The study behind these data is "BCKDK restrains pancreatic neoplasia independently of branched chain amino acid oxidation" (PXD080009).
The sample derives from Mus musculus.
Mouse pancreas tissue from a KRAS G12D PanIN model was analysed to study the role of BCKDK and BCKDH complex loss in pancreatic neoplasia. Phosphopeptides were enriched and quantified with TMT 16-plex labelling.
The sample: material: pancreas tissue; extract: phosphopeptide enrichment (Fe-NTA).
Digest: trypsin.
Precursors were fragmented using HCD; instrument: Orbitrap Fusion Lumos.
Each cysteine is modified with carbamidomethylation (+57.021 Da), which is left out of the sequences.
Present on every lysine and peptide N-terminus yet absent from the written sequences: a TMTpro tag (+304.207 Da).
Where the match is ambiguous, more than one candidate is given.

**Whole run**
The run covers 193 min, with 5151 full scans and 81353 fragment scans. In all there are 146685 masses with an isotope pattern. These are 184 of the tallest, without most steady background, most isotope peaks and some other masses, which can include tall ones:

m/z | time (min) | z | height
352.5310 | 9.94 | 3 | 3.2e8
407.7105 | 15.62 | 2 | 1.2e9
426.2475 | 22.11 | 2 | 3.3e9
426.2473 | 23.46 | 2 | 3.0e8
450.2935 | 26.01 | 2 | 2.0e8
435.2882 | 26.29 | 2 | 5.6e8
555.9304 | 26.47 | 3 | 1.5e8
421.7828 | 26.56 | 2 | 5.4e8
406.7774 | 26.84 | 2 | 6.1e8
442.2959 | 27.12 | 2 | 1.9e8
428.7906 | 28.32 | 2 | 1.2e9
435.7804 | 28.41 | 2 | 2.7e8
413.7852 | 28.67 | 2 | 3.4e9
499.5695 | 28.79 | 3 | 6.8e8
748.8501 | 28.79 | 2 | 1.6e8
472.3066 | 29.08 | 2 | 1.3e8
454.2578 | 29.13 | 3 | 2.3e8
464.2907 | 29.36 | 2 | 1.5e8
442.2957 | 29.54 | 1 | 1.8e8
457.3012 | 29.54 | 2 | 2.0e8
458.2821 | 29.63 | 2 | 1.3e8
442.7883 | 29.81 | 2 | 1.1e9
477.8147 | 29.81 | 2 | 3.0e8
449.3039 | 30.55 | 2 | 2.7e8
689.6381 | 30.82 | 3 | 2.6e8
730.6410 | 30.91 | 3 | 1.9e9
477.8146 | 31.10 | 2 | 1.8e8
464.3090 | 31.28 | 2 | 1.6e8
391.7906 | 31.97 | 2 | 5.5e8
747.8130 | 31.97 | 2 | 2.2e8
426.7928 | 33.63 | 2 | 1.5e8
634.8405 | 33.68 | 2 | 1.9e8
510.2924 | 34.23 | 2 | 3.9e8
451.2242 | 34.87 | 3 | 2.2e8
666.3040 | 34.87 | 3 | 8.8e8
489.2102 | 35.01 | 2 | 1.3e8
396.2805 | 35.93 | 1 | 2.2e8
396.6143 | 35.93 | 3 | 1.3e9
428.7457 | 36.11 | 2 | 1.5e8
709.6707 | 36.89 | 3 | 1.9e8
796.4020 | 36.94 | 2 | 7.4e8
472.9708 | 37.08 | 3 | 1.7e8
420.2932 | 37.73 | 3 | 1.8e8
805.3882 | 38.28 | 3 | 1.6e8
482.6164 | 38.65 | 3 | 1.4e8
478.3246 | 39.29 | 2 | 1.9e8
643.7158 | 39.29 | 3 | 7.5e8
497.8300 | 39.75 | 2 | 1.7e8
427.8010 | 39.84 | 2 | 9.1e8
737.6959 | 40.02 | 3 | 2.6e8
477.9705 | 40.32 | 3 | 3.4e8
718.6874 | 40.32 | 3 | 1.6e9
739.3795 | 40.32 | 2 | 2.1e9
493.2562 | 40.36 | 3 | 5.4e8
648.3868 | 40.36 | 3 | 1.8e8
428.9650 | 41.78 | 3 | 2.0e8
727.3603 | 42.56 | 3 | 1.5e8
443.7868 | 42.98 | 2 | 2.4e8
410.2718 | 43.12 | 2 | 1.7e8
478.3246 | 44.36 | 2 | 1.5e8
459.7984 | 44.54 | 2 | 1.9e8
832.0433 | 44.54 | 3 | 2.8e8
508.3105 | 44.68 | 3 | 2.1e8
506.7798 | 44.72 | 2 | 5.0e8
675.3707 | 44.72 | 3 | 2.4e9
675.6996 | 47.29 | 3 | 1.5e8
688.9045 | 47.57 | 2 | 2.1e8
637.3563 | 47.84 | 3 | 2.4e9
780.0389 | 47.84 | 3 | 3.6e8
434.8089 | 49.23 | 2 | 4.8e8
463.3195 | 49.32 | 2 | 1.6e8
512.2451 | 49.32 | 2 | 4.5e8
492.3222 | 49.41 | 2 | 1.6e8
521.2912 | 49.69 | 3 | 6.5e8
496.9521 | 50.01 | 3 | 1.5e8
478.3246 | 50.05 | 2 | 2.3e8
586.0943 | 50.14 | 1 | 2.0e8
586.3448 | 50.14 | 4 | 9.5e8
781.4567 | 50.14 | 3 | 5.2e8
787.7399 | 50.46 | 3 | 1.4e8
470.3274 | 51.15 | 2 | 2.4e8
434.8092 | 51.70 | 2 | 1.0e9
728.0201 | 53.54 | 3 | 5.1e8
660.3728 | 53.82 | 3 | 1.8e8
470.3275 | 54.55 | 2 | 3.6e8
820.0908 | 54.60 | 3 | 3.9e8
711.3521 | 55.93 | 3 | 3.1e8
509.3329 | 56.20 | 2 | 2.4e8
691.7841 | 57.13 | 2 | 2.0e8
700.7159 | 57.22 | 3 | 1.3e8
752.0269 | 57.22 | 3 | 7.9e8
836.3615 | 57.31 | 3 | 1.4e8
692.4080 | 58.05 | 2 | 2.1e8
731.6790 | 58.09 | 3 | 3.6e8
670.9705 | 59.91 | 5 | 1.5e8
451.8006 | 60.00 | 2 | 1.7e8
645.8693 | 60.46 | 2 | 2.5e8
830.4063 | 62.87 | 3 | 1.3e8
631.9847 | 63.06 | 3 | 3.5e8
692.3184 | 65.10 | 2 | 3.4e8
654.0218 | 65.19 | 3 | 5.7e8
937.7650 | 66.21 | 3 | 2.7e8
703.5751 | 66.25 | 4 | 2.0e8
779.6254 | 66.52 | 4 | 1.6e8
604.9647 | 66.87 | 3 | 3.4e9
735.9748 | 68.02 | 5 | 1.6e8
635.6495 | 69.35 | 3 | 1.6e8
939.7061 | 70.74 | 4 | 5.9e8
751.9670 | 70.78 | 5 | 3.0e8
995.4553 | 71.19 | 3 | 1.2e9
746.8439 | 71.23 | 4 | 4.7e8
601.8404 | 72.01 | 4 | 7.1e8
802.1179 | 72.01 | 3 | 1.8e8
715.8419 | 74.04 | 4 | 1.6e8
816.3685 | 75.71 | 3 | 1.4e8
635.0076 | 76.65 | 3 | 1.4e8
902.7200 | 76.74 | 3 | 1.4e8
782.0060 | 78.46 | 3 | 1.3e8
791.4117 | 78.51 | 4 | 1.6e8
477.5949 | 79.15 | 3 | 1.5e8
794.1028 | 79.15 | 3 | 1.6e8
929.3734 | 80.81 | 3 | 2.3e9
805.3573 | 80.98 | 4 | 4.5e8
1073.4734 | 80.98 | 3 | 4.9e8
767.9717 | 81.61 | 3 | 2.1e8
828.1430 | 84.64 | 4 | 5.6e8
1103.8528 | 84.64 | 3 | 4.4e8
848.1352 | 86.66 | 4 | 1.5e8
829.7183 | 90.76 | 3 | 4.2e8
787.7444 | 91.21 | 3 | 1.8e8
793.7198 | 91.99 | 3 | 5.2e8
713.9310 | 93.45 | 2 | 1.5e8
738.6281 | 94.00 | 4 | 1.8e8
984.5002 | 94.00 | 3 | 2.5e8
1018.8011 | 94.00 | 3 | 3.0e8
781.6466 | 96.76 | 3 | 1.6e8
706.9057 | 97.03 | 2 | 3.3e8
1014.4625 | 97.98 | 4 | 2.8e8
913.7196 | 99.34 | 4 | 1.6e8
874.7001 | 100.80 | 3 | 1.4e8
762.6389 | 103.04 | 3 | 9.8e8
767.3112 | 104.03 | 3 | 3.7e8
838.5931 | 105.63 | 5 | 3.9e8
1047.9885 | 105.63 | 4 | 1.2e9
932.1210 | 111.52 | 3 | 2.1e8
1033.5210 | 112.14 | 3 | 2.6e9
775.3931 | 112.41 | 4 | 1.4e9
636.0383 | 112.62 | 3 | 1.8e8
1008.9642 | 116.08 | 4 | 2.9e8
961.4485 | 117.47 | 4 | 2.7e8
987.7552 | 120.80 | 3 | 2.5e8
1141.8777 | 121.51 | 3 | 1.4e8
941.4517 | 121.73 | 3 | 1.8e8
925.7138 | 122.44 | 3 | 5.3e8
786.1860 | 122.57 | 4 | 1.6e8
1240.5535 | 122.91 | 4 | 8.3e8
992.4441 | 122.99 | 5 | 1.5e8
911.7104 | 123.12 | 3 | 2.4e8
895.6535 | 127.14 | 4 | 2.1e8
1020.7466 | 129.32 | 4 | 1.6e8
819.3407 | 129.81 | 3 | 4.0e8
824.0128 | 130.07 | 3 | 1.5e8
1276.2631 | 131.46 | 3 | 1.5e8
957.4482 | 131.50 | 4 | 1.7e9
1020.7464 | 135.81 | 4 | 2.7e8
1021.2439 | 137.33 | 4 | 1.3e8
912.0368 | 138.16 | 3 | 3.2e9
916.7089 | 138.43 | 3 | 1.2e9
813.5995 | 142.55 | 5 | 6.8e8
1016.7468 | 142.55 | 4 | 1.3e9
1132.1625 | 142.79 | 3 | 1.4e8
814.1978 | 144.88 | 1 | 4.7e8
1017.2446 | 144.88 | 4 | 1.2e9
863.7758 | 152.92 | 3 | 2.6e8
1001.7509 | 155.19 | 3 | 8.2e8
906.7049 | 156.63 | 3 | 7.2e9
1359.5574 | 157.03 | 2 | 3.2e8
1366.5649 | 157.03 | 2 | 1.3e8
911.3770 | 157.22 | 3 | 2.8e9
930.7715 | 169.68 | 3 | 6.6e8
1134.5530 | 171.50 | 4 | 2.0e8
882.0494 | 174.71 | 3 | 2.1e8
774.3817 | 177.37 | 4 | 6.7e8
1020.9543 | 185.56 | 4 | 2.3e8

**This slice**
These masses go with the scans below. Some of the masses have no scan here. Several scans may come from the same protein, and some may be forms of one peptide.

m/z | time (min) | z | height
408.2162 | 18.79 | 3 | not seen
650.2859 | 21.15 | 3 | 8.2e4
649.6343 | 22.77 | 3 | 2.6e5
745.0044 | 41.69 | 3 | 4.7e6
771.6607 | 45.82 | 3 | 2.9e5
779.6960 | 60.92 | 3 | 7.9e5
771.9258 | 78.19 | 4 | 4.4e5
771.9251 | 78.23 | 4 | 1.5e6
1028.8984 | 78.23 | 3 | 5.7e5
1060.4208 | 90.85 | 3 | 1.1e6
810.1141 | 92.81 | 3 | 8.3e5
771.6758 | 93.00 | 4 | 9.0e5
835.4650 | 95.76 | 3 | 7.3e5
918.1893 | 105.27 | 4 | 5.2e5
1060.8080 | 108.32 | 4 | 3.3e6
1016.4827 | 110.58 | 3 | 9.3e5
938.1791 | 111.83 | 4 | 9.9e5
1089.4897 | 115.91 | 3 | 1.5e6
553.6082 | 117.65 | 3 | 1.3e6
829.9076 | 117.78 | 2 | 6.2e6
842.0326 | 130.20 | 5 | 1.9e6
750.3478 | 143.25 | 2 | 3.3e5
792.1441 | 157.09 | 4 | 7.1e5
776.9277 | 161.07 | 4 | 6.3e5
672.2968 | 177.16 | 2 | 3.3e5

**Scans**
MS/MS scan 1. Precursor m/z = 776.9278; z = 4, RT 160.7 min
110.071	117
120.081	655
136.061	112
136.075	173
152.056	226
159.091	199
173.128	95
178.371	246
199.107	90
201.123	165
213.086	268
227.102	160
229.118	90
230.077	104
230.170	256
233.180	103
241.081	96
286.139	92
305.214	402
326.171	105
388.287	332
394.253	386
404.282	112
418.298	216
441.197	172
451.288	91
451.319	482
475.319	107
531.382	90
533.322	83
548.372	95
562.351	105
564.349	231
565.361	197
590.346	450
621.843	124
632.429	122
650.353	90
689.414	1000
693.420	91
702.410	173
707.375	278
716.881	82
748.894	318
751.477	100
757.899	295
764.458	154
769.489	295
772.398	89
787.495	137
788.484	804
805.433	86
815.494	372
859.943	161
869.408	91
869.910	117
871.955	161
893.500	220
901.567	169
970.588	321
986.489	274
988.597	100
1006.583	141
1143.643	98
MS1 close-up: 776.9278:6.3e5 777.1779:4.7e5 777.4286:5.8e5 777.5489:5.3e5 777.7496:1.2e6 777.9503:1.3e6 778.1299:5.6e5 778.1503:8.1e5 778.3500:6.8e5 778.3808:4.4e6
Top candidate: IGDVVLSIDGISAQGMTHLEAQNK
Posterior probability: 99%
Competing matches: none in contention
What each peak is: 110.071: immonium H, 286.139: int(IDG), 305.214: whole tag, 418.298: b1, 451.319: y1, 475.319: b2, 562.351: a3, 565.361: y2, 590.346: b3, 689.414: b4, 693.420: y3, 716.881: y10++, 764.458: y4, 772.398: y11-NH3++, 788.484: b5, 859.943: y13++, 893.500: y5, 901.567: b6, 970.588: b7-H2O, 988.597: b7, 1006.583: y6, 1143.643: y7

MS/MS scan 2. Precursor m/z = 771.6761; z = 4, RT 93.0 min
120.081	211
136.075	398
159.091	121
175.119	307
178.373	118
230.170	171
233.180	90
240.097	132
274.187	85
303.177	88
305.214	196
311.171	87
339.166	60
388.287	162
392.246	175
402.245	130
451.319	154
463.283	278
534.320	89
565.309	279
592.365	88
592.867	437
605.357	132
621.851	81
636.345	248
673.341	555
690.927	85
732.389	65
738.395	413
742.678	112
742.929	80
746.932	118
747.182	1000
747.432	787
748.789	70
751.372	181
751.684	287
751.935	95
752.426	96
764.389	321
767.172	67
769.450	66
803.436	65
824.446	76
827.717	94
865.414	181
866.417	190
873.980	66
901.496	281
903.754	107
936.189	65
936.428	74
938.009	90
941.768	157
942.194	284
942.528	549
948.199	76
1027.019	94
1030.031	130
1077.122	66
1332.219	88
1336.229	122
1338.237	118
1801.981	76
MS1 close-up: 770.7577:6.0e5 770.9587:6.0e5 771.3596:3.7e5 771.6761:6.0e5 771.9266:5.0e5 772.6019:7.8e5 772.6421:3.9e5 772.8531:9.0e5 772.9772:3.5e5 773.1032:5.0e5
Top candidate: SAAAFKPVGSTSVKS[Phospho]PSWQR
Posterior probability: 60%
Competing matches: SAAAFKPVGSTS[Phospho]VKSPSWQR (15%); SAAAFKPVGS[Phospho]TSVKSPSWQR (15%); SAAAFKPVGST[Phospho]SVKSPSWQR (10%)
Too few site-determining ions to place the modification firmly.
What each peak is for the first candidate: 120.081: immonium F, 159.091: immonium W, 175.119: y1, 303.177: y2, 305.214: whole tag, 392.246: b1, 463.283: b2, 534.320: b3, 592.867: b6++, 605.357: b4, 673.341: y5, 690.927: b8++, 747.182: precursor-H3PO4++++, 747.432: precursor-H3PO4++++ isotope, 748.789: b14+++, 752.426: b5, 767.172: precursor-H2O++++, 803.436: y12-H3PO4++, 901.496: y14-H3PO4++, 1801.981: y14-H3PO4

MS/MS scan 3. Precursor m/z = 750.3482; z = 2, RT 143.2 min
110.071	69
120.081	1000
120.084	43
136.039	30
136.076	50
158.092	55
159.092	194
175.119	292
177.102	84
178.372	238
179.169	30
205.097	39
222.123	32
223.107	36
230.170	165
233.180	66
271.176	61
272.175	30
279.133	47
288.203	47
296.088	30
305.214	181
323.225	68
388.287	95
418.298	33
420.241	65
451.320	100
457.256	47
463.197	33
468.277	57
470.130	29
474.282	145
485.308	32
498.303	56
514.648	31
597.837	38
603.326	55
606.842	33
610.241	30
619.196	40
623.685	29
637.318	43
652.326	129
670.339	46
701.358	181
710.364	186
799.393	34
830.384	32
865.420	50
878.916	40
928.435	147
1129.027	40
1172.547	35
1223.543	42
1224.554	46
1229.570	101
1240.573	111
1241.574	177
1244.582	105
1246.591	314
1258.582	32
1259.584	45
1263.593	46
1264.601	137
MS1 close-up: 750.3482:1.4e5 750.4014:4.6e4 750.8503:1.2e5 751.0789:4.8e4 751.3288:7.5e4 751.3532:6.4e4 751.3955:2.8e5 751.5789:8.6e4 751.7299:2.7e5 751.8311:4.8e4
Top candidate: YS[Phospho]DFEWLR
Posterior probability: 99%
Competing matches: none in contention
What each peak is: 120.081: immonium F, 136.076: immonium Y, 158.092: y1-NH3, 159.092: immonium W, 175.119: y1, 271.176: y2-NH3, 288.203: y2, 305.214: whole tag, 457.256: y3-NH3, 463.197: int(FEW), 468.277: b1, 474.282: y3, 603.326: y4, 652.326: b3-H3PO4, 701.358: precursor-H3PO4++, 799.393: b4-H3PO4, 865.420: y6, 928.435: b5-H3PO4

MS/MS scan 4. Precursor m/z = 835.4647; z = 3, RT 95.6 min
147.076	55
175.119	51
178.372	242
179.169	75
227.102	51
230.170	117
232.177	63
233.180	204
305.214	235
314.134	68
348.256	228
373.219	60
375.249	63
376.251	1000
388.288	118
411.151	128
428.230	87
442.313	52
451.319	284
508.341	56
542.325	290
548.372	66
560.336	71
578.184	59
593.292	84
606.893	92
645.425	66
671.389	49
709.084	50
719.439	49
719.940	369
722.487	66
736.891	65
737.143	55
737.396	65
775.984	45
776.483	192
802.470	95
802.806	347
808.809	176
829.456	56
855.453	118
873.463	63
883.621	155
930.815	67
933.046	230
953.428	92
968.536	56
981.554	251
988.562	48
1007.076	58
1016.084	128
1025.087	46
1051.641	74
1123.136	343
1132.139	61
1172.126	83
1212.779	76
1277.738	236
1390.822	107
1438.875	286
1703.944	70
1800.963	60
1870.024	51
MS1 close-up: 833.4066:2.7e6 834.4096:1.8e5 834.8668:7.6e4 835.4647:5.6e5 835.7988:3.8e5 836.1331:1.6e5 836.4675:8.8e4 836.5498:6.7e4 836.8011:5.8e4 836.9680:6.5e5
Top candidate: APS[Phospho]PTDLPESEIKK
Posterior probability: 90%
Competing matches: APSPT[Phospho]DLPESEIKK (5%)
Too few site-determining ions to place the modification firmly.
What each peak is for the first candidate: 227.102: int(PE), 305.214: whole tag, 314.134: int(PTD), 348.256: a1, 376.251: b1, 442.313: y2++, 451.319: y1, 542.325: b3-H3PO4, 578.184: int(PS[Phospho]PTD), 606.893: y5++, 719.940: y7++, 776.483: y8++, 802.806: precursor-H3PO4+++, 829.456: precursor-H2O+++, 855.453: b6-H3PO4, 883.621: y2, 933.046: y11++, 953.428: b6, 968.536: b7-H3PO4, 988.562: int(PESEIK), 1016.084: y13-H3PO4++, 1212.779: y5, 1438.875: y7

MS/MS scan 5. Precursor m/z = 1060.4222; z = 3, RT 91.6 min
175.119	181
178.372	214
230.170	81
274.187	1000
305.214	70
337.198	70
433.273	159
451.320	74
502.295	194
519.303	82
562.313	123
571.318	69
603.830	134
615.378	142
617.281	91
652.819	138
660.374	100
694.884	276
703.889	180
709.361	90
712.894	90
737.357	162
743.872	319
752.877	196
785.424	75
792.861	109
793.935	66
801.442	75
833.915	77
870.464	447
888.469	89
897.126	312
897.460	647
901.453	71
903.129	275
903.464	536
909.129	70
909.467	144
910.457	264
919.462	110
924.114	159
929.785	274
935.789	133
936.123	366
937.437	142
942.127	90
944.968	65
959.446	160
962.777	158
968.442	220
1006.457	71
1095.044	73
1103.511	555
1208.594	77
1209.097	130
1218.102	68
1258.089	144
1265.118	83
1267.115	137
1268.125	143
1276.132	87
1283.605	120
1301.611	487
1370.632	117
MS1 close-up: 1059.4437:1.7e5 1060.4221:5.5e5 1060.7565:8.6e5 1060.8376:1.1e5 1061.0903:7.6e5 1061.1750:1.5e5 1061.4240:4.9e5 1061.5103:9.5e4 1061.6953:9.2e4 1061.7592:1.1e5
Top candidate: no confident match

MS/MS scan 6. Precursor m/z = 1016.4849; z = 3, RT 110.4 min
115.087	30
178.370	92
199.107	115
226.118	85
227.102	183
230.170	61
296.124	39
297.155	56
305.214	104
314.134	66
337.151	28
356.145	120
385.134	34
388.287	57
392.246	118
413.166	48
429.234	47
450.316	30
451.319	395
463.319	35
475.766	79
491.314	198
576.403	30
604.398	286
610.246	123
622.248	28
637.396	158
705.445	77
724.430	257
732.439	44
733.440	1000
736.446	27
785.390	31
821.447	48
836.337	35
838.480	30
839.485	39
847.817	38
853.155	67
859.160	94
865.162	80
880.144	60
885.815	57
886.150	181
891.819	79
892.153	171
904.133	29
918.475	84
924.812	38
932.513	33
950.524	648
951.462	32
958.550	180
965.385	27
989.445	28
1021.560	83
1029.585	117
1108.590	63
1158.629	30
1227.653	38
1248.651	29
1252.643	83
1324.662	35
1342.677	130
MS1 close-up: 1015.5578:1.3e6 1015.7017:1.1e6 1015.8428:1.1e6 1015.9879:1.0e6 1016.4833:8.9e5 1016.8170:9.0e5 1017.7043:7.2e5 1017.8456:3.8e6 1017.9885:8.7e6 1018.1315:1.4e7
Top candidate: SVLEPQAES[Phospho]DPEEGSSAPESWK
Posterior probability: 98%
Competing matches: none in contention
What each peak is: 199.107: int(EP-CO), 226.118: int(PQ), 227.102: int(EP), 296.124: int(PES-H2O), 297.155: int(PQA), 305.214: whole tag, 314.134: int(PES), 356.145: int(PEE), 392.246: b1, 413.166: int(PEEG), 451.319: y1, 463.319: a2, 475.766: y5++, 491.314: b2, 576.403: a3, 604.398: b3, 637.396: y2, 705.445: a4, 724.430: y3, 733.440: b4, 932.513: y5-H2O, 950.524: y5, 958.550: b6, 1021.560: y6, 1029.585: b7, 1108.590: y7, 1158.629: b8, 1227.653: b9-H3PO4, 1252.643: y9, 1342.677: b10-H3PO4

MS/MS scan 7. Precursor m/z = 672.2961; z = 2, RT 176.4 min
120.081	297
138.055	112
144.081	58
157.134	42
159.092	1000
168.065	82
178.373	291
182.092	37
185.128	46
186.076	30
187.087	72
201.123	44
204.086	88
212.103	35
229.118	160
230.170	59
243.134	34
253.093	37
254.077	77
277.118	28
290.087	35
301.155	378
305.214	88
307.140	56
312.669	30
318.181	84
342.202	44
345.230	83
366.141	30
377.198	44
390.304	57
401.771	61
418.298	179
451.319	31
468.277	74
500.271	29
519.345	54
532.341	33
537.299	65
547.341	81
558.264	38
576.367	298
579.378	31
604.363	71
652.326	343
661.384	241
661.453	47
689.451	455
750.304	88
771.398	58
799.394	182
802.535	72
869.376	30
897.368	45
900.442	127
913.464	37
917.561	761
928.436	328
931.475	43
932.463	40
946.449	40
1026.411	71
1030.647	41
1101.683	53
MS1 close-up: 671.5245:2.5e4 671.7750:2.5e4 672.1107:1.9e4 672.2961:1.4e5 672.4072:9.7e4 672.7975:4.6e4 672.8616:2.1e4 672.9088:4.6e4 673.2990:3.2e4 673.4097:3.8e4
Top candidate: YS[Phospho]DFEWL
Posterior probability: 99%
Competing matches: none in contention
What each peak is: 120.081: immonium F, 159.092: immonium W, 305.214: whole tag, 318.181: y2, 468.277: b1, 537.299: b2-H3PO4, 652.326: b3-H3PO4, 750.304: b3, 799.394: b4-H3PO4, 869.376: a4, 897.368: b4, 928.436: b5-H3PO4, 1026.411: b5

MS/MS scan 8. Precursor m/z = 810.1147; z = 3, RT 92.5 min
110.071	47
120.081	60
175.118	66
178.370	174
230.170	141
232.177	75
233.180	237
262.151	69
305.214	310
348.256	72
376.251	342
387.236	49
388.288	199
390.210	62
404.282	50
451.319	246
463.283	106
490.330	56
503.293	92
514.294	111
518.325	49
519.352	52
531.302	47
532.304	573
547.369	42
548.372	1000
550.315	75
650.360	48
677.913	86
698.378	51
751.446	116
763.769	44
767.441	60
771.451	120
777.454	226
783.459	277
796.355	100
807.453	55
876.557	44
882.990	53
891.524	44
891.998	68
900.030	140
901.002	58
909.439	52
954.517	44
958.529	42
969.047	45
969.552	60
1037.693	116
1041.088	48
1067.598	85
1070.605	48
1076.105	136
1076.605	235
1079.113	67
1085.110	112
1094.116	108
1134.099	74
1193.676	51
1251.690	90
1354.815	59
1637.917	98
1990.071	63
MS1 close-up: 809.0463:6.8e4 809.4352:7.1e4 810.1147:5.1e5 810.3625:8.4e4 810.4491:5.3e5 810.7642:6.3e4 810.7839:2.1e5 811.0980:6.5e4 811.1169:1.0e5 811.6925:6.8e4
Top candidate: ASS[Phospho]PSLFSTEGKPK
Posterior probability: 98%
Competing matches: none in contention
What each peak is: 120.081: immonium F, 305.214: whole tag, 348.256: a1, 376.251: b1, 451.319: y1, 463.283: b2, 490.330: int(GK), 519.352: y4++, 532.304: b3-H3PO4, 548.372: y2, 677.913: y7++, 751.446: y8++, 777.454: precursor-H3PO4+++, 796.355: b5-H2O, 891.524: y11-NH3++, 891.998: b12-H3PO4++, 900.030: y11++, 909.439: b6-H2O, 1037.693: y4, 1354.815: y7

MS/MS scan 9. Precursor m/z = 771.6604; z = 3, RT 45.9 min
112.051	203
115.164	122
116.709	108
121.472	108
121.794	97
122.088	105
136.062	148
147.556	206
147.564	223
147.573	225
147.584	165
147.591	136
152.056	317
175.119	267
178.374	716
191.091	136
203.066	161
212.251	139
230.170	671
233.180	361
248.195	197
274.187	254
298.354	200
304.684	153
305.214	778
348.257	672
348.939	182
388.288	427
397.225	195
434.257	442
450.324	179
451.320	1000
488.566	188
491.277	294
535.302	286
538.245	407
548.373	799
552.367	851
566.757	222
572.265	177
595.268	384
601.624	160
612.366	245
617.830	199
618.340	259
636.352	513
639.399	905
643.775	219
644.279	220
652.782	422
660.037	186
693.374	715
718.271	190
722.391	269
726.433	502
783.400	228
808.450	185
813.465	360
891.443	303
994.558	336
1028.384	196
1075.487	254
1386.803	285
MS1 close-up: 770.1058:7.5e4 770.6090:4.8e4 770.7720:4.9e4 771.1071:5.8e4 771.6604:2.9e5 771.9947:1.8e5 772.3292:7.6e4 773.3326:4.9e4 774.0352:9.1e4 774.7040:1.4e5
Top candidate: ETTGS[Phospho]ES[Phospho]DGGDSSSTK
Posterior probability: 98%
Competing matches: none in contention
What each peak is: 305.214: whole tag, 434.257: b1, 451.320: y1, 535.302: b2, 552.367: y2, 618.340: b3-H2O, 636.352: b3, 639.399: y3, 693.374: b4, 726.433: y4, 813.465: y5, 891.443: b6-H3PO4

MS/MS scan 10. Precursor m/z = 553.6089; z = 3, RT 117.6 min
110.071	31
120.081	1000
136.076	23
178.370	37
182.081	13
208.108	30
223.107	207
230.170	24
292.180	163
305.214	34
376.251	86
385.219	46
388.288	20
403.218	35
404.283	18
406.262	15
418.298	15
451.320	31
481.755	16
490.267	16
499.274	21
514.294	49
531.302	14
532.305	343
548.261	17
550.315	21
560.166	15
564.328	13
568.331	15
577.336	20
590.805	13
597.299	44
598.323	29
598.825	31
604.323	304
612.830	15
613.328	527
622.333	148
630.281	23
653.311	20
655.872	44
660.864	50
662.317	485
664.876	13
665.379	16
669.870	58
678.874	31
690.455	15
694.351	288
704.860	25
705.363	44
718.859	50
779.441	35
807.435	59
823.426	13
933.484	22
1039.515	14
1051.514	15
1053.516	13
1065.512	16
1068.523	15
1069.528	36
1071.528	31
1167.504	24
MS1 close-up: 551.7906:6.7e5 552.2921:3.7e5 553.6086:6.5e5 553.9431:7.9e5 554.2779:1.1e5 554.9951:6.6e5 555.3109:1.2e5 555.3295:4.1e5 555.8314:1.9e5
Top candidate: ASS[Phospho]PPDRIDIFG
Posterior probability: 45%
Competing matches: AS[Phospho]SPPDRIDIFG (10%); something else (45%)
Too few site-determining ions to place the modification firmly.
What each peak is for the first candidate: 120.081: immonium F, 223.107: y2, 305.214: whole tag, 376.251: b1, 385.219: int(DRI), 499.274: b7-H3PO4++, 532.305: b3-H3PO4, 548.261: b7++, 597.299: int(PDRID), 613.328: b9-H3PO4++, 630.281: b3, 653.311: b9-H2O++, 662.317: b9++, 669.870: b10-H3PO4++, 694.351: int(PPDRID), 718.859: b10++

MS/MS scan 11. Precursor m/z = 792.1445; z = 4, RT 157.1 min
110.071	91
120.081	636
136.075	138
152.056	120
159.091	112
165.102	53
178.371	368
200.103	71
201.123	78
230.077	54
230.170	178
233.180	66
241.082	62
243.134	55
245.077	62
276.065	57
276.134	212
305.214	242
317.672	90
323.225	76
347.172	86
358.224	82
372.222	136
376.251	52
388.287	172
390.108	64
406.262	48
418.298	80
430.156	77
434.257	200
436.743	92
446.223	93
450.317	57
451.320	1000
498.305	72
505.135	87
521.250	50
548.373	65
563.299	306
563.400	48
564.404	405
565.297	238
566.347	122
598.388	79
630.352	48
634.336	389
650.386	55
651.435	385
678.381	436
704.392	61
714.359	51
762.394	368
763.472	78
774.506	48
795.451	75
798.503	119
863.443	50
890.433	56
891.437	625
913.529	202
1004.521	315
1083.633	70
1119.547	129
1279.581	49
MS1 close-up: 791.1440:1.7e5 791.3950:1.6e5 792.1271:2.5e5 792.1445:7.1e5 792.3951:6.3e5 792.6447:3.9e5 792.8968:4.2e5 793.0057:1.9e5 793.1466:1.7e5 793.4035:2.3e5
Top candidate: EEAQEIDCNDEAVFQAVDFSLK
Posterior probability: 99%
Competing matches: none in contention
What each peak is: 120.081: immonium F, 200.103: int(AQ), 201.123: int(SL), 230.077: int(ND), 243.134: int(EI), 245.077: int(DE), 276.065: int(DC), 276.134: int(FQ), 305.214: whole tag, 347.172: int(FQA), 390.108: int(DCN), 406.262: a1, 430.156: int(NDEA), 434.257: b1, 451.320: y1, 505.135: int(DCND), 563.299: b2, 564.404: y2, 634.336: b3, 651.435: y3, 762.394: b4, 798.503: y4, 863.443: a5, 891.437: b5, 913.529: y5, 1004.521: b6, 1083.633: y7, 1119.547: b7, 1279.581: b8

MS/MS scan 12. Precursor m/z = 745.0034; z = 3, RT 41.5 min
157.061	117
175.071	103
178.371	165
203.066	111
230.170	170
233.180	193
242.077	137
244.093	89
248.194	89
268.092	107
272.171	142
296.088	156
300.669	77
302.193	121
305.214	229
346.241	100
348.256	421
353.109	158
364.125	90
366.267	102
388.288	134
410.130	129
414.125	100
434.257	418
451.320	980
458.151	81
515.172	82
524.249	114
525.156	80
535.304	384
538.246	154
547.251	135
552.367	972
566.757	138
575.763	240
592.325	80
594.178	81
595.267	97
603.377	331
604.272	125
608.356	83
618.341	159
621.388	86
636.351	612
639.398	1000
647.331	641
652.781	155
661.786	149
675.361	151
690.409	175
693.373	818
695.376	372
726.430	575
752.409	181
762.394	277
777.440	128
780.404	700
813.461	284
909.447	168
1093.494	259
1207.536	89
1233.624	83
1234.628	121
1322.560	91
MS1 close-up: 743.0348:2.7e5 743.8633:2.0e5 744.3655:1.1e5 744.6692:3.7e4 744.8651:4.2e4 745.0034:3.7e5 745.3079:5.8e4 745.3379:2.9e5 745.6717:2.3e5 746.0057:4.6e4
Compared with scan 9, the neutral mass is about 79.97 Da lighter. The peaks in common include scan 9's b2, b3, b4, y1, y2, y3, y4 and y5.
Top candidate: ETTGSES[Phospho]DGGDSSSTK
Posterior probability: 99%
Competing matches: none in contention
What each peak is: 157.061: int(SS-H2O), 175.071: int(SS), 203.066: int(DS), 305.214: whole tag, 434.257: b1, 451.320: y1, 535.304: b2, 552.367: y2, 608.356: a3, 618.341: b3-H2O, 621.388: y3-H2O, 636.351: b3, 639.398: y3, 675.361: b4-H2O, 693.373: b4, 726.430: y4, 752.409: a5, 762.394: b5-H2O, 780.404: b5, 813.461: y5, 909.447: b6, 1093.494: b8-H3PO4, 1207.536: b10-H3PO4, 1322.560: b11-H3PO4

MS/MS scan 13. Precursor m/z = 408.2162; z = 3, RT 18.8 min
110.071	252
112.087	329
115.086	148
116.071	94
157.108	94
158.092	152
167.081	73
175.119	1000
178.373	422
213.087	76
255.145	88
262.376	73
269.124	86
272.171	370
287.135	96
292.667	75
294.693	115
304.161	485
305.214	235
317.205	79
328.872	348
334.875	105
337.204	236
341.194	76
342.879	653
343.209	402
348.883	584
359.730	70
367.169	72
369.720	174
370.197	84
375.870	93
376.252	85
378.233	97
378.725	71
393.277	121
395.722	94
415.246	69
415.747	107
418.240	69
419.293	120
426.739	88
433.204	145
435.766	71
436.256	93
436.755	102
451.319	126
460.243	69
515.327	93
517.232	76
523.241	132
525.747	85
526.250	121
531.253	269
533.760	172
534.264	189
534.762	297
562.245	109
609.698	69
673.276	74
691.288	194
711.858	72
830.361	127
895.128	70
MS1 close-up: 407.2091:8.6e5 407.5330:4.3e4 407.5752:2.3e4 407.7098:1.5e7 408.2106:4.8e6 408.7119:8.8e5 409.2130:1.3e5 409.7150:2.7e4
Top candidate: AREEEER
Posterior probability: 99%
Competing matches: none in contention
What each peak is: 112.087: immonium R-NH3, 157.108: y1-H2O, 158.092: y1-NH3, 175.119: y1, 287.135: y2-NH3, 304.161: y2, 305.214: whole tag, 376.252: b1, 395.722: b4++, 433.204: y3, 460.243: b5++, 515.327: b2-NH3, 562.245: y4, 673.276: y5-H2O, 691.288: y5, 830.361: y6-NH3

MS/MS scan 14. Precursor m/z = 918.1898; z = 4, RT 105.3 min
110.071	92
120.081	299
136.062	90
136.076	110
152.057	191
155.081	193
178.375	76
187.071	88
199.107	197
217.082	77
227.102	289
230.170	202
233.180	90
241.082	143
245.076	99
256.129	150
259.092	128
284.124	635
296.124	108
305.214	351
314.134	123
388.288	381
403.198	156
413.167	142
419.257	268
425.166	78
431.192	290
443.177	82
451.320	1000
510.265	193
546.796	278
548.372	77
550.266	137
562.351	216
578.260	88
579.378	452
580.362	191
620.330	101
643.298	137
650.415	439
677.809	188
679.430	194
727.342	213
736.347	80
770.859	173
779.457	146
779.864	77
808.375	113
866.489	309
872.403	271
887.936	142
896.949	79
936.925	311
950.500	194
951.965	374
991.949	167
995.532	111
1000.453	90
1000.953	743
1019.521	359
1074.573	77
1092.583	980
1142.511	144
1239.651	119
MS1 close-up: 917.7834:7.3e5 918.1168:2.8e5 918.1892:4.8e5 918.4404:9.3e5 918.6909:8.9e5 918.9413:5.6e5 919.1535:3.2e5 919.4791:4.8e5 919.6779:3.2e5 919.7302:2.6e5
Top candidate: NPYRDS[Phospho]PASVSGQEQPGEFFPESEAQK
Posterior probability: 99%
Competing matches: none in contention
What each peak is: 120.081: immonium F, 136.076: immonium Y, 155.081: int(PG), 187.071: int(GE), 199.107: int(PE-CO), 217.082: int(ES), 227.102: int(PE), 256.129: int(PAS), 284.124: int(PGE), 296.124: int(PES-H2O), 305.214: whole tag, 314.134: int(PES), 419.257: b1, 431.192: int(PGEF), 443.177: int(PESE), 451.320: y1, 510.265: b6-H3PO4++, 546.796: y7++, 562.351: y2-NH3, 578.260: int(PGEFF), 579.378: y2, 620.330: y8++, 643.298: b8++, 650.415: y3, 677.809: b9-H2O++, 727.342: b10-H2O++, 736.347: b10++, 770.859: b11-H2O++, 779.457: y4, 779.864: b11++, 808.375: b12++, 866.489: y5, 872.403: b13++, 887.936: b14-H3PO4++, 936.925: b14++, 950.500: b5, 951.965: b15-H3PO4++, 991.949: b15-H2O++, 995.532: y6, 1000.953: b15++, 1019.521: b6-H3PO4, 1074.573: y7-H2O, 1092.583: y7, 1142.511: b18++, 1239.651: y8

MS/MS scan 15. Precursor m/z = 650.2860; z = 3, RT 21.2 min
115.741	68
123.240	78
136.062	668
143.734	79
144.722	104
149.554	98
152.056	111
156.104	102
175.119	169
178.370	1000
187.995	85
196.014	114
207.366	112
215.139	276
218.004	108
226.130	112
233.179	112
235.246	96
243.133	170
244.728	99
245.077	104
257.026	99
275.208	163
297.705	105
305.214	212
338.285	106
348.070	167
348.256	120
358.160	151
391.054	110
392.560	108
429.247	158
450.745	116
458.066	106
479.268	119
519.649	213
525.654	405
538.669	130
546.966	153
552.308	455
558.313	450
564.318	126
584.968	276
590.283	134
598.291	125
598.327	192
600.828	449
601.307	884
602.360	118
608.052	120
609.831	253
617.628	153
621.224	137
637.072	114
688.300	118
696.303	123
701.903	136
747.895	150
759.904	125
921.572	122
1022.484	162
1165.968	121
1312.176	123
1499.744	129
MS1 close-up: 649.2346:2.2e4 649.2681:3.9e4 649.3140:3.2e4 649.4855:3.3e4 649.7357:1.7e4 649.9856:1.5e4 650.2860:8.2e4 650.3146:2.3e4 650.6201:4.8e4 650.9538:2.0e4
Top candidate: none found

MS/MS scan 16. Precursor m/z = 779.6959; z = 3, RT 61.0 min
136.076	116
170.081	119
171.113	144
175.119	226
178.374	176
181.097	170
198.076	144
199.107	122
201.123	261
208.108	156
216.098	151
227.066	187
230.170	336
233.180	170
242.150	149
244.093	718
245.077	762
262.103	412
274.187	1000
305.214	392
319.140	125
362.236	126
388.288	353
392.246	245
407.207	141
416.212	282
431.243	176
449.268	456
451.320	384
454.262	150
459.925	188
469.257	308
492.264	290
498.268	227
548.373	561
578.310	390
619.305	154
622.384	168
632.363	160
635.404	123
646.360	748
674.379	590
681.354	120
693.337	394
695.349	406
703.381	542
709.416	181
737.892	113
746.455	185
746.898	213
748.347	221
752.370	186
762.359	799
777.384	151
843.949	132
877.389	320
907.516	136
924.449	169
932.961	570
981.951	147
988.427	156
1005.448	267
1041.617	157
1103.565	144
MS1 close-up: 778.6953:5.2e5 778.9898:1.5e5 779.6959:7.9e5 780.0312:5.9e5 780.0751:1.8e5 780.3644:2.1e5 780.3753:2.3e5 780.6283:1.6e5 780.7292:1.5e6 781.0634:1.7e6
Top candidate: GTDDS[Phospho]PKNSQEDLQD
Posterior probability: 99%
Competing matches: none in contention
What each peak is: 244.093: y2-H2O, 245.077: y2-NH3, 262.103: y2, 305.214: whole tag, 362.236: b1, 578.310: b3, 646.360: b7-H3PO4++, 693.337: b4, 695.349: b7++, 703.381: b8-H3PO4++, 746.898: b9-H3PO4++, 752.370: b8++, 762.359: b5-H3PO4, 932.961: b12-H3PO4++, 981.951: b12++, 988.427: y14++

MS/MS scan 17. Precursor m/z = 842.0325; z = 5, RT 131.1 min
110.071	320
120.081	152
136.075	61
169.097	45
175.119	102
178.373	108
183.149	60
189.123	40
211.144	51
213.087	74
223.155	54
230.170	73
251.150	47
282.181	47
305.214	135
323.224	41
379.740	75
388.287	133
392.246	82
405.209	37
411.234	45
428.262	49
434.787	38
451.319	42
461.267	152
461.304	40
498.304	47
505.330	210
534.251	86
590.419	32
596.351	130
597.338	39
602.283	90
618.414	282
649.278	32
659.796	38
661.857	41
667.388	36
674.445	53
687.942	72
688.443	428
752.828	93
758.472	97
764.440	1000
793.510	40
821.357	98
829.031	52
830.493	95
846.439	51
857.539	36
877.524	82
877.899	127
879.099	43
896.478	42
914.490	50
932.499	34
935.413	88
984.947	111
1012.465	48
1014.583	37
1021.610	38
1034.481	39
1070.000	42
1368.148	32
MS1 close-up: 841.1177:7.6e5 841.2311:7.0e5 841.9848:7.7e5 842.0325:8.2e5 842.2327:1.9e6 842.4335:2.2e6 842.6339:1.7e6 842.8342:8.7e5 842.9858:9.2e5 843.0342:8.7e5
Top candidate: SS[Phospho]PQLDPLRKS[Phospho]PTMEQAVQTASAHLPAPAPVGR
Posterior probability: 50%
Competing matches: SS[Phospho]PQLDPLRKSPTMEQAVQTAS[Phospho]AHLPAPAPVGR (20%); SS[Phospho]PQLDPLRKSPTMEQAVQT[Phospho]ASAHLPAPAPVGR (10%); SS[Phospho]PQLDPLRKSPT[Phospho]MEQAVQTASAHLPAPAPVGR (5%)
Too few site-determining ions to place the modification firmly.
What each peak is for the first candidate: 110.071: immonium H, 175.119: y1, 282.181: int(LPA), 305.214: whole tag, 392.246: b1, 411.234: y4-NH3, 428.262: y4, 461.267: b2-H3PO4, 596.351: y6, 667.388: y7, 764.440: y8, 877.524: y9, 879.099: b17+++, 914.490: b6-H3PO4, 1012.465: b6, 1014.583: y10

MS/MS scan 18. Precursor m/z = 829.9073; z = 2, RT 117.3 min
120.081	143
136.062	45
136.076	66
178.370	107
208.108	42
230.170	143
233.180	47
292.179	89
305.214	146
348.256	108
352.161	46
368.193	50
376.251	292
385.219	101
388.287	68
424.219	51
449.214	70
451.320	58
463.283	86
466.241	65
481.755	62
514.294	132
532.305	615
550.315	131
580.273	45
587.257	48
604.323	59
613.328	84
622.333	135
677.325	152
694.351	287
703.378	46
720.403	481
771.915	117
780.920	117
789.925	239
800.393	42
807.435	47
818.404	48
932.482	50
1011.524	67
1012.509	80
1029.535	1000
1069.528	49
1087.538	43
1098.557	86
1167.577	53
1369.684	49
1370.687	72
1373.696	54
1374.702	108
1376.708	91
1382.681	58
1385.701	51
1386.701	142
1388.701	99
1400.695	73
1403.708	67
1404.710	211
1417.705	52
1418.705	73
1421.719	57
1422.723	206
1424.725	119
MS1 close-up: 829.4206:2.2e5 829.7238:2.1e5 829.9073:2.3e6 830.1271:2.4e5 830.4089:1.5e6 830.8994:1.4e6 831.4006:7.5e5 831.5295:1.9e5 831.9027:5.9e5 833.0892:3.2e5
Top candidate: ASS[Phospho]PPDRIDIFG
Posterior probability: 85%
Competing matches: something else (15%)
What each peak is: 120.081: immonium F, 305.214: whole tag, 348.256: a1, 376.251: b1, 385.219: int(DRI), 463.283: b2, 466.241: int(PPDR), 532.305: b3-H3PO4, 613.328: b9-H3PO4++, 694.351: int(PPDRID), 703.378: y6-NH3, 720.403: y6, 780.920: precursor-H3PO4++, 818.404: y7-NH3, 932.482: y8, 1011.524: y9-H2O, 1012.509: y9-NH3, 1029.535: y9, 1098.557: y10-H3PO4, 1418.705: b10-H2O

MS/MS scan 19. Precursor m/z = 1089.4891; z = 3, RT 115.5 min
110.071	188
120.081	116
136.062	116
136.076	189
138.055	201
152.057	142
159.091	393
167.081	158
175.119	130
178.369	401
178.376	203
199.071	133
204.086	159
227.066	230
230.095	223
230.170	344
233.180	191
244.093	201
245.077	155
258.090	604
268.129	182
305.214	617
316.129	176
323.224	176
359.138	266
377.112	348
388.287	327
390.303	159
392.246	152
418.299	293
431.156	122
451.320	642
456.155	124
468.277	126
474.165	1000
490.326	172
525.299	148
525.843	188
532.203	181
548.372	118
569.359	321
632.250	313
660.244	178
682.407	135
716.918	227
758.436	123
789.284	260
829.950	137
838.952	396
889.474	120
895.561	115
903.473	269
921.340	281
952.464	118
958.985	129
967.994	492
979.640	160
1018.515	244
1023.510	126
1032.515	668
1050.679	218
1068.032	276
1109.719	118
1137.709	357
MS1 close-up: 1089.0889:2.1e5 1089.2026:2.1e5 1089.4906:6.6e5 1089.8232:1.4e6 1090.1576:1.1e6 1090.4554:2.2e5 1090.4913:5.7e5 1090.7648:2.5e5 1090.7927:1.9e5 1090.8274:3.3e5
Top candidate: IKEASPES[Phospho]EDEEEALPCTDWEN
Posterior probability: 99%
Competing matches: none in contention
What each peak is: 159.091: immonium W, 244.093: y2-H2O, 245.077: y2-NH3, 305.214: whole tag, 359.138: int(PCT), 377.112: int(CTD), 390.303: a1, 418.299: b1, 431.156: y3-NH3, 474.165: int(PCTD), 490.326: b3++, 525.843: b4++, 532.203: int(TDWE), 569.359: b5++, 660.244: int(PCTDW), 682.407: b7++, 716.918: b8-H3PO4++, 789.284: int(PCTDWE), 838.952: b10-H3PO4++, 903.473: b11-H3PO4++, 921.340: y7, 952.464: b11++, 967.994: b12-H3PO4++, 979.640: b3, 1032.515: b13-H3PO4++, 1050.679: b4, 1068.032: b14-H3PO4++, 1109.719: a5, 1137.709: b5

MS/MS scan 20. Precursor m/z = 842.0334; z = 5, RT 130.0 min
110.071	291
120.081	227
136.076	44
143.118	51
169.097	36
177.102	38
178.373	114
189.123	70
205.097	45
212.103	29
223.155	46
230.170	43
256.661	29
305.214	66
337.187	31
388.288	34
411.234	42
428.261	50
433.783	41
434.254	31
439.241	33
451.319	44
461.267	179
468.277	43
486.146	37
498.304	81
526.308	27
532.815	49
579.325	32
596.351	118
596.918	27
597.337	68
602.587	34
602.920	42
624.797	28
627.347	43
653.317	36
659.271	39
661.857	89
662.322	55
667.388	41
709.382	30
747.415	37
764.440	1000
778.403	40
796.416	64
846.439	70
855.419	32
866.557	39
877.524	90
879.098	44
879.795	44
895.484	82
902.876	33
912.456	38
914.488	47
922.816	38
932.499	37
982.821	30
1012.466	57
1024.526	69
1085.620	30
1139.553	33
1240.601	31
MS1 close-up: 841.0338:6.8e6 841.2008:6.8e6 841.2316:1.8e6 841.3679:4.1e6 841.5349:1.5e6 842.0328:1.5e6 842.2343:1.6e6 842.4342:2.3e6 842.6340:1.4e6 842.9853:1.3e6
Top candidate: SS[Phospho]PQLDPLRKS[Phospho]PTMEQAVQTASAHLPAPAPVGR
Posterior probability: 35%
Competing matches: SS[Phospho]PQLDPLRKSPTMEQAVQTAS[Phospho]AHLPAPAPVGR (15%); S[Phospho]SPQLDPLRKS[Phospho]PTMEQAVQTASAHLPAPAPVGR (15%); S[Phospho]SPQLDPLRKSPTMEQAVQTAS[Phospho]AHLPAPAPVGR (5%); something else (30%)
Too few site-determining ions to place the modification firmly.
What each peak is for the first candidate: 110.071: immonium H, 169.097: int(PA), 305.214: whole tag, 337.187: int(PAPA), 411.234: y4-NH3, 428.261: y4, 461.267: b2-H3PO4, 579.325: y6-NH3, 596.351: y6, 667.388: y7, 747.415: y8-NH3, 764.440: y8, 855.419: b16+++, 877.524: y9, 879.098: b17+++, 914.488: b6-H3PO4, 1012.466: b6, 1085.620: y11

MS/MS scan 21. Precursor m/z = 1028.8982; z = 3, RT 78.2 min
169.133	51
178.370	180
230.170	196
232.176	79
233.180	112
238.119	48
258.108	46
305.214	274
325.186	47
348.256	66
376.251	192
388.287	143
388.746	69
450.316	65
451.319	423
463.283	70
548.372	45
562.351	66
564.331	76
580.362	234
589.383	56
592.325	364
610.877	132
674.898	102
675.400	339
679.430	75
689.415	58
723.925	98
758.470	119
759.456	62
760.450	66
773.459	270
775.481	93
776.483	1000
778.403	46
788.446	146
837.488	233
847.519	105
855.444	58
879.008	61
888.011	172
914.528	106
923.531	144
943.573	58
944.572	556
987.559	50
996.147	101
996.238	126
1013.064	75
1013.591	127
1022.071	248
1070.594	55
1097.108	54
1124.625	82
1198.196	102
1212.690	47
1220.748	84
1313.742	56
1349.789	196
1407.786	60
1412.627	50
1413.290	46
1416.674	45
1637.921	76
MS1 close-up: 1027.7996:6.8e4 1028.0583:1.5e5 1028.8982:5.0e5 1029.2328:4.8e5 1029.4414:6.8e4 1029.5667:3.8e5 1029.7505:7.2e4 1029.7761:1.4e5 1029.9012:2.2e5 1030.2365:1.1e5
Top candidate: ASEPVKEPVQTAQS[Phospho]PAPVEK
Posterior probability: 99%
Competing matches: none in contention
What each peak is: 305.214: whole tag, 325.186: int(PVQ), 348.256: a1, 376.251: b1, 388.746: y4++, 451.319: y1, 463.283: b2, 562.351: y2-H2O, 564.331: a3, 580.362: y2, 592.325: b3, 610.877: b6++, 675.400: b7++, 679.430: y3, 723.925: b8++, 758.470: y4-H2O, 759.456: y4-NH3, 760.450: a5, 773.459: b9++, 776.483: y4, 788.446: b5, 837.488: b10++, 847.519: y5, 879.008: b11-H2O++, 888.011: b11++, 914.528: b12-H2O++, 923.531: b12++, 944.572: y6, 987.559: b13++, 996.238: precursor-H3PO4+++, 1013.591: y7-H3PO4, 1022.071: b14-H3PO4++, 1070.594: b15-H3PO4++, 1198.196: y17-H3PO4++, 1212.690: y9-H3PO4, 1220.748: b6, 1313.742: y10-H3PO4, 1349.789: b7, 1637.921: y13-H3PO4

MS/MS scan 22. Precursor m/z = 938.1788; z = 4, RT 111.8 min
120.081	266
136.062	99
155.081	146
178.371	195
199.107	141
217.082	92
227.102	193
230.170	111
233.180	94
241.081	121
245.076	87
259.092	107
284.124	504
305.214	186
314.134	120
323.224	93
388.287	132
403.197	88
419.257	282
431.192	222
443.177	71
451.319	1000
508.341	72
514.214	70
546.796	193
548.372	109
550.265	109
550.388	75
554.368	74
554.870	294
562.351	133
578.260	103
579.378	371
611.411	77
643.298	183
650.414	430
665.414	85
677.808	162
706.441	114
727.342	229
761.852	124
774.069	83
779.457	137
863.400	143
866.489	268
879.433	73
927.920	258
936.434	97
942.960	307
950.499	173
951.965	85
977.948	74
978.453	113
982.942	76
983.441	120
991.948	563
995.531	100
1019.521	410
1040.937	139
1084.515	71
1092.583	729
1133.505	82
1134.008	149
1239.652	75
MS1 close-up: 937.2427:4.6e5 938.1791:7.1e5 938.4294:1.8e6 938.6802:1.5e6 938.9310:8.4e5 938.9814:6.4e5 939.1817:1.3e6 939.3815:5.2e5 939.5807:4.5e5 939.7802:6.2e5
Against scan 14, the neutral mass is about 79.96 Da heavier. Recurring here: scan 14's y2, y3, y4, y5, y6, y7, y7++ and y8. Moved by the same mass, divided by the ion's charge: scan 14's b15++ to 1040.937.
Top candidate: NPYRDS[Phospho]PAS[Phospho]VSGQEQPGEFFPESEAQK
Posterior probability: 98%
Competing matches: none in contention
What each peak is: 120.081: immonium F, 155.081: int(PG), 199.107: int(PE-CO), 217.082: int(ES), 227.102: int(PE), 284.124: int(PGE), 305.214: whole tag, 314.134: int(PES), 419.257: b1, 431.192: int(PGEF), 443.177: int(PESE), 451.319: y1, 514.214: int(PESEA), 546.796: y7++, 562.351: y2-NH3, 578.260: int(PGEFF), 579.378: y2, 643.298: b8++, 650.414: y3, 677.808: b9-H3PO4++, 727.342: b10-H3PO4++, 779.457: y4, 863.400: b13-H3PO4++, 866.489: y5, 927.920: b14-H3PO4++, 950.499: b5, 991.948: b15-H3PO4++, 995.531: y6, 1019.521: b6-H3PO4, 1040.937: b15++, 1092.583: y7, 1133.505: b18-H3PO4++, 1134.008: b18-H3PO4++ isotope, 1239.652: y8

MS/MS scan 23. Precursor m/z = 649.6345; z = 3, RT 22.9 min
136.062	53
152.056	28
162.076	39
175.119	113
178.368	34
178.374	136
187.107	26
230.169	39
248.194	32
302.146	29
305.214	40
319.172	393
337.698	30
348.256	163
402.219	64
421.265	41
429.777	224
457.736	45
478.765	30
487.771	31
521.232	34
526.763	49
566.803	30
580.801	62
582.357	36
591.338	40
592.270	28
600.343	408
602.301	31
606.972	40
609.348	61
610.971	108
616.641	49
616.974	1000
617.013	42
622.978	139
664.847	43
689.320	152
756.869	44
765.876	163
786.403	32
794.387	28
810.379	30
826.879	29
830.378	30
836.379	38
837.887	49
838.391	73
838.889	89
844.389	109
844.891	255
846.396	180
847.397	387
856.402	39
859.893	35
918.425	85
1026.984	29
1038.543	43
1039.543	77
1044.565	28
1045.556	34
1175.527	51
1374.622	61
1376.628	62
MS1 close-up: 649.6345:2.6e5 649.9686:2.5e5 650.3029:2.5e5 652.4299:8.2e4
Top candidate: S[Phospho]GSREQAGTPASDGSR
Posterior probability: 75%
Competing matches: SGS[Phospho]REQAGTPASDGSR (25%)
Too few site-determining ions to place the modification firmly.
What each peak is for the first candidate: 175.119: y1, 302.146: y3-NH3, 305.214: whole tag, 319.172: y3, 337.698: b4-H3PO4++, 402.219: b5-H3PO4++, 521.232: y5, 580.801: b9-H3PO4++, 592.270: y6, 616.974: precursor-H3PO4+++, 664.847: b11-H3PO4++, 689.320: y7, 765.876: b13-H3PO4++, 794.387: b14-H3PO4++, 847.397: y9, 918.425: y10, 1175.527: y12

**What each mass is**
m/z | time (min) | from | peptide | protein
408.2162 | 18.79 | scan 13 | AREEEER | Arglu1 (or a close relative)
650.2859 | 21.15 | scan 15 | no label | -
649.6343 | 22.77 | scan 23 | S[Phospho]GSREQAGTPASDGSR (site uncertain) | Jmy
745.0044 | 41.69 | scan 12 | ETTGSES[Phospho]DGGDSSSTK | Sh3kbp1 (or a close relative)
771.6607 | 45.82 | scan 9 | ETTGS[Phospho]ES[Phospho]DGGDSSSTK | Sh3kbp1 (or a close relative)
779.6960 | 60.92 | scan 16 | GTDDS[Phospho]PKNSQEDLQD | Tceal3 (or a close relative)
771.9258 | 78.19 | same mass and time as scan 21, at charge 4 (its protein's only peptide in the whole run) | ASEPVKEPVQTAQS[Phospho]PAPVEK | Scaf8 (rests on one peptide)
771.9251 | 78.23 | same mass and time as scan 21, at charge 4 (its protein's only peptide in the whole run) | ASEPVKEPVQTAQS[Phospho]PAPVEK | Scaf8 (rests on one peptide)
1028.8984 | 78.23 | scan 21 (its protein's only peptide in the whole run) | ASEPVKEPVQTAQS[Phospho]PAPVEK | Scaf8 (rests on one peptide)
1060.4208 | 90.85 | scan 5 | no label | -
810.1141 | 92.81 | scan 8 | ASS[Phospho]PSLFSTEGKPK | Sh3kbp1 (or a close relative)
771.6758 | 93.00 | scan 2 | SAAAFKPVGSTSVKS[Phospho]PSWQR (site uncertain) | Pdlim5
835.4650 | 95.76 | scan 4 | APS[Phospho]PTDLPESEIKK (site uncertain) | Sh3kbp1 (or a close relative)
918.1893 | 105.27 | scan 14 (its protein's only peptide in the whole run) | NPYRDS[Phospho]PASVSGQEQPGEFFPESEAQK | Sec16b (rests on one peptide)
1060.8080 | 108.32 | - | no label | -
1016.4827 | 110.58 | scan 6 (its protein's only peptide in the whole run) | SVLEPQAES[Phospho]DPEEGSSAPESWK | Cenatac (rests on one peptide)
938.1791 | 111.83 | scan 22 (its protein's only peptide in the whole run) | NPYRDS[Phospho]PAS[Phospho]VSGQEQPGEFFPESEAQK | Sec16b (rests on one peptide)
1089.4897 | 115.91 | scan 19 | IKEASPES[Phospho]EDEEEALPCTDWEN | Jmy
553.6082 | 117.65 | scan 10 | ASS[Phospho]PPDRIDIFG (only a guess) | Arglu1, if the peptide is right
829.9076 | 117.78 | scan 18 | ASS[Phospho]PPDRIDIFG | Arglu1
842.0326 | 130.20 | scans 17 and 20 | SS[Phospho]PQLDPLRKS[Phospho]PTMEQAVQTASAHLPAPAPVGR (site uncertain) | Lsm14a
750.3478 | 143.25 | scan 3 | YS[Phospho]DFEWLR | Snx3
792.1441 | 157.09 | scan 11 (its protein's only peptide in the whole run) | EEAQEIDCNDEAVFQAVDFSLK | Kng1 (rests on one peptide)
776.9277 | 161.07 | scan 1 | IGDVVLSIDGISAQGMTHLEAQNK | Pdlim5
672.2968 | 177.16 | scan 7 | YS[Phospho]DFEWL | Snx3 (or a close relative)

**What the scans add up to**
- Scans 1 and 2: 2 peptides of PDZ and LIM domain protein 5 (Pdlim5, Q8CI51). These scans cover residues 46-69 and 345-364 of its 591 residues.
- Scans 3 and 7: 2 peptides of Sorting nexin-3 (Snx3, O70492). These scans cover residues 71-78 of its 162 residues. 1 of the peptides could also come from a close relative.
- Scans 4, 8, 9 and 12: 3 peptides of Isoform 3 of SH3 domain-containing kinase-binding protein 1 (Sh3kbp1, Q8R550-3). These scans cover residues 8-21, 140-155 and 548-561 of its 628 residues. Each could also come from a close relative.
- Scans 13 and 18: 2 peptides of Arginine and glutamate-rich protein 1 (Arglu1, Q3UL36). These scans cover residues 73-84 and 187-193 of its 271 residues. 1 of the peptides could also come from a close relative. Scan 10 may belong here too.
- Scans 19 and 23: 2 peptides of Junction-mediating and -regulatory protein (Jmy, Q9QXM1). These scans cover residues 56-71 and 962-983 of its 983 residues.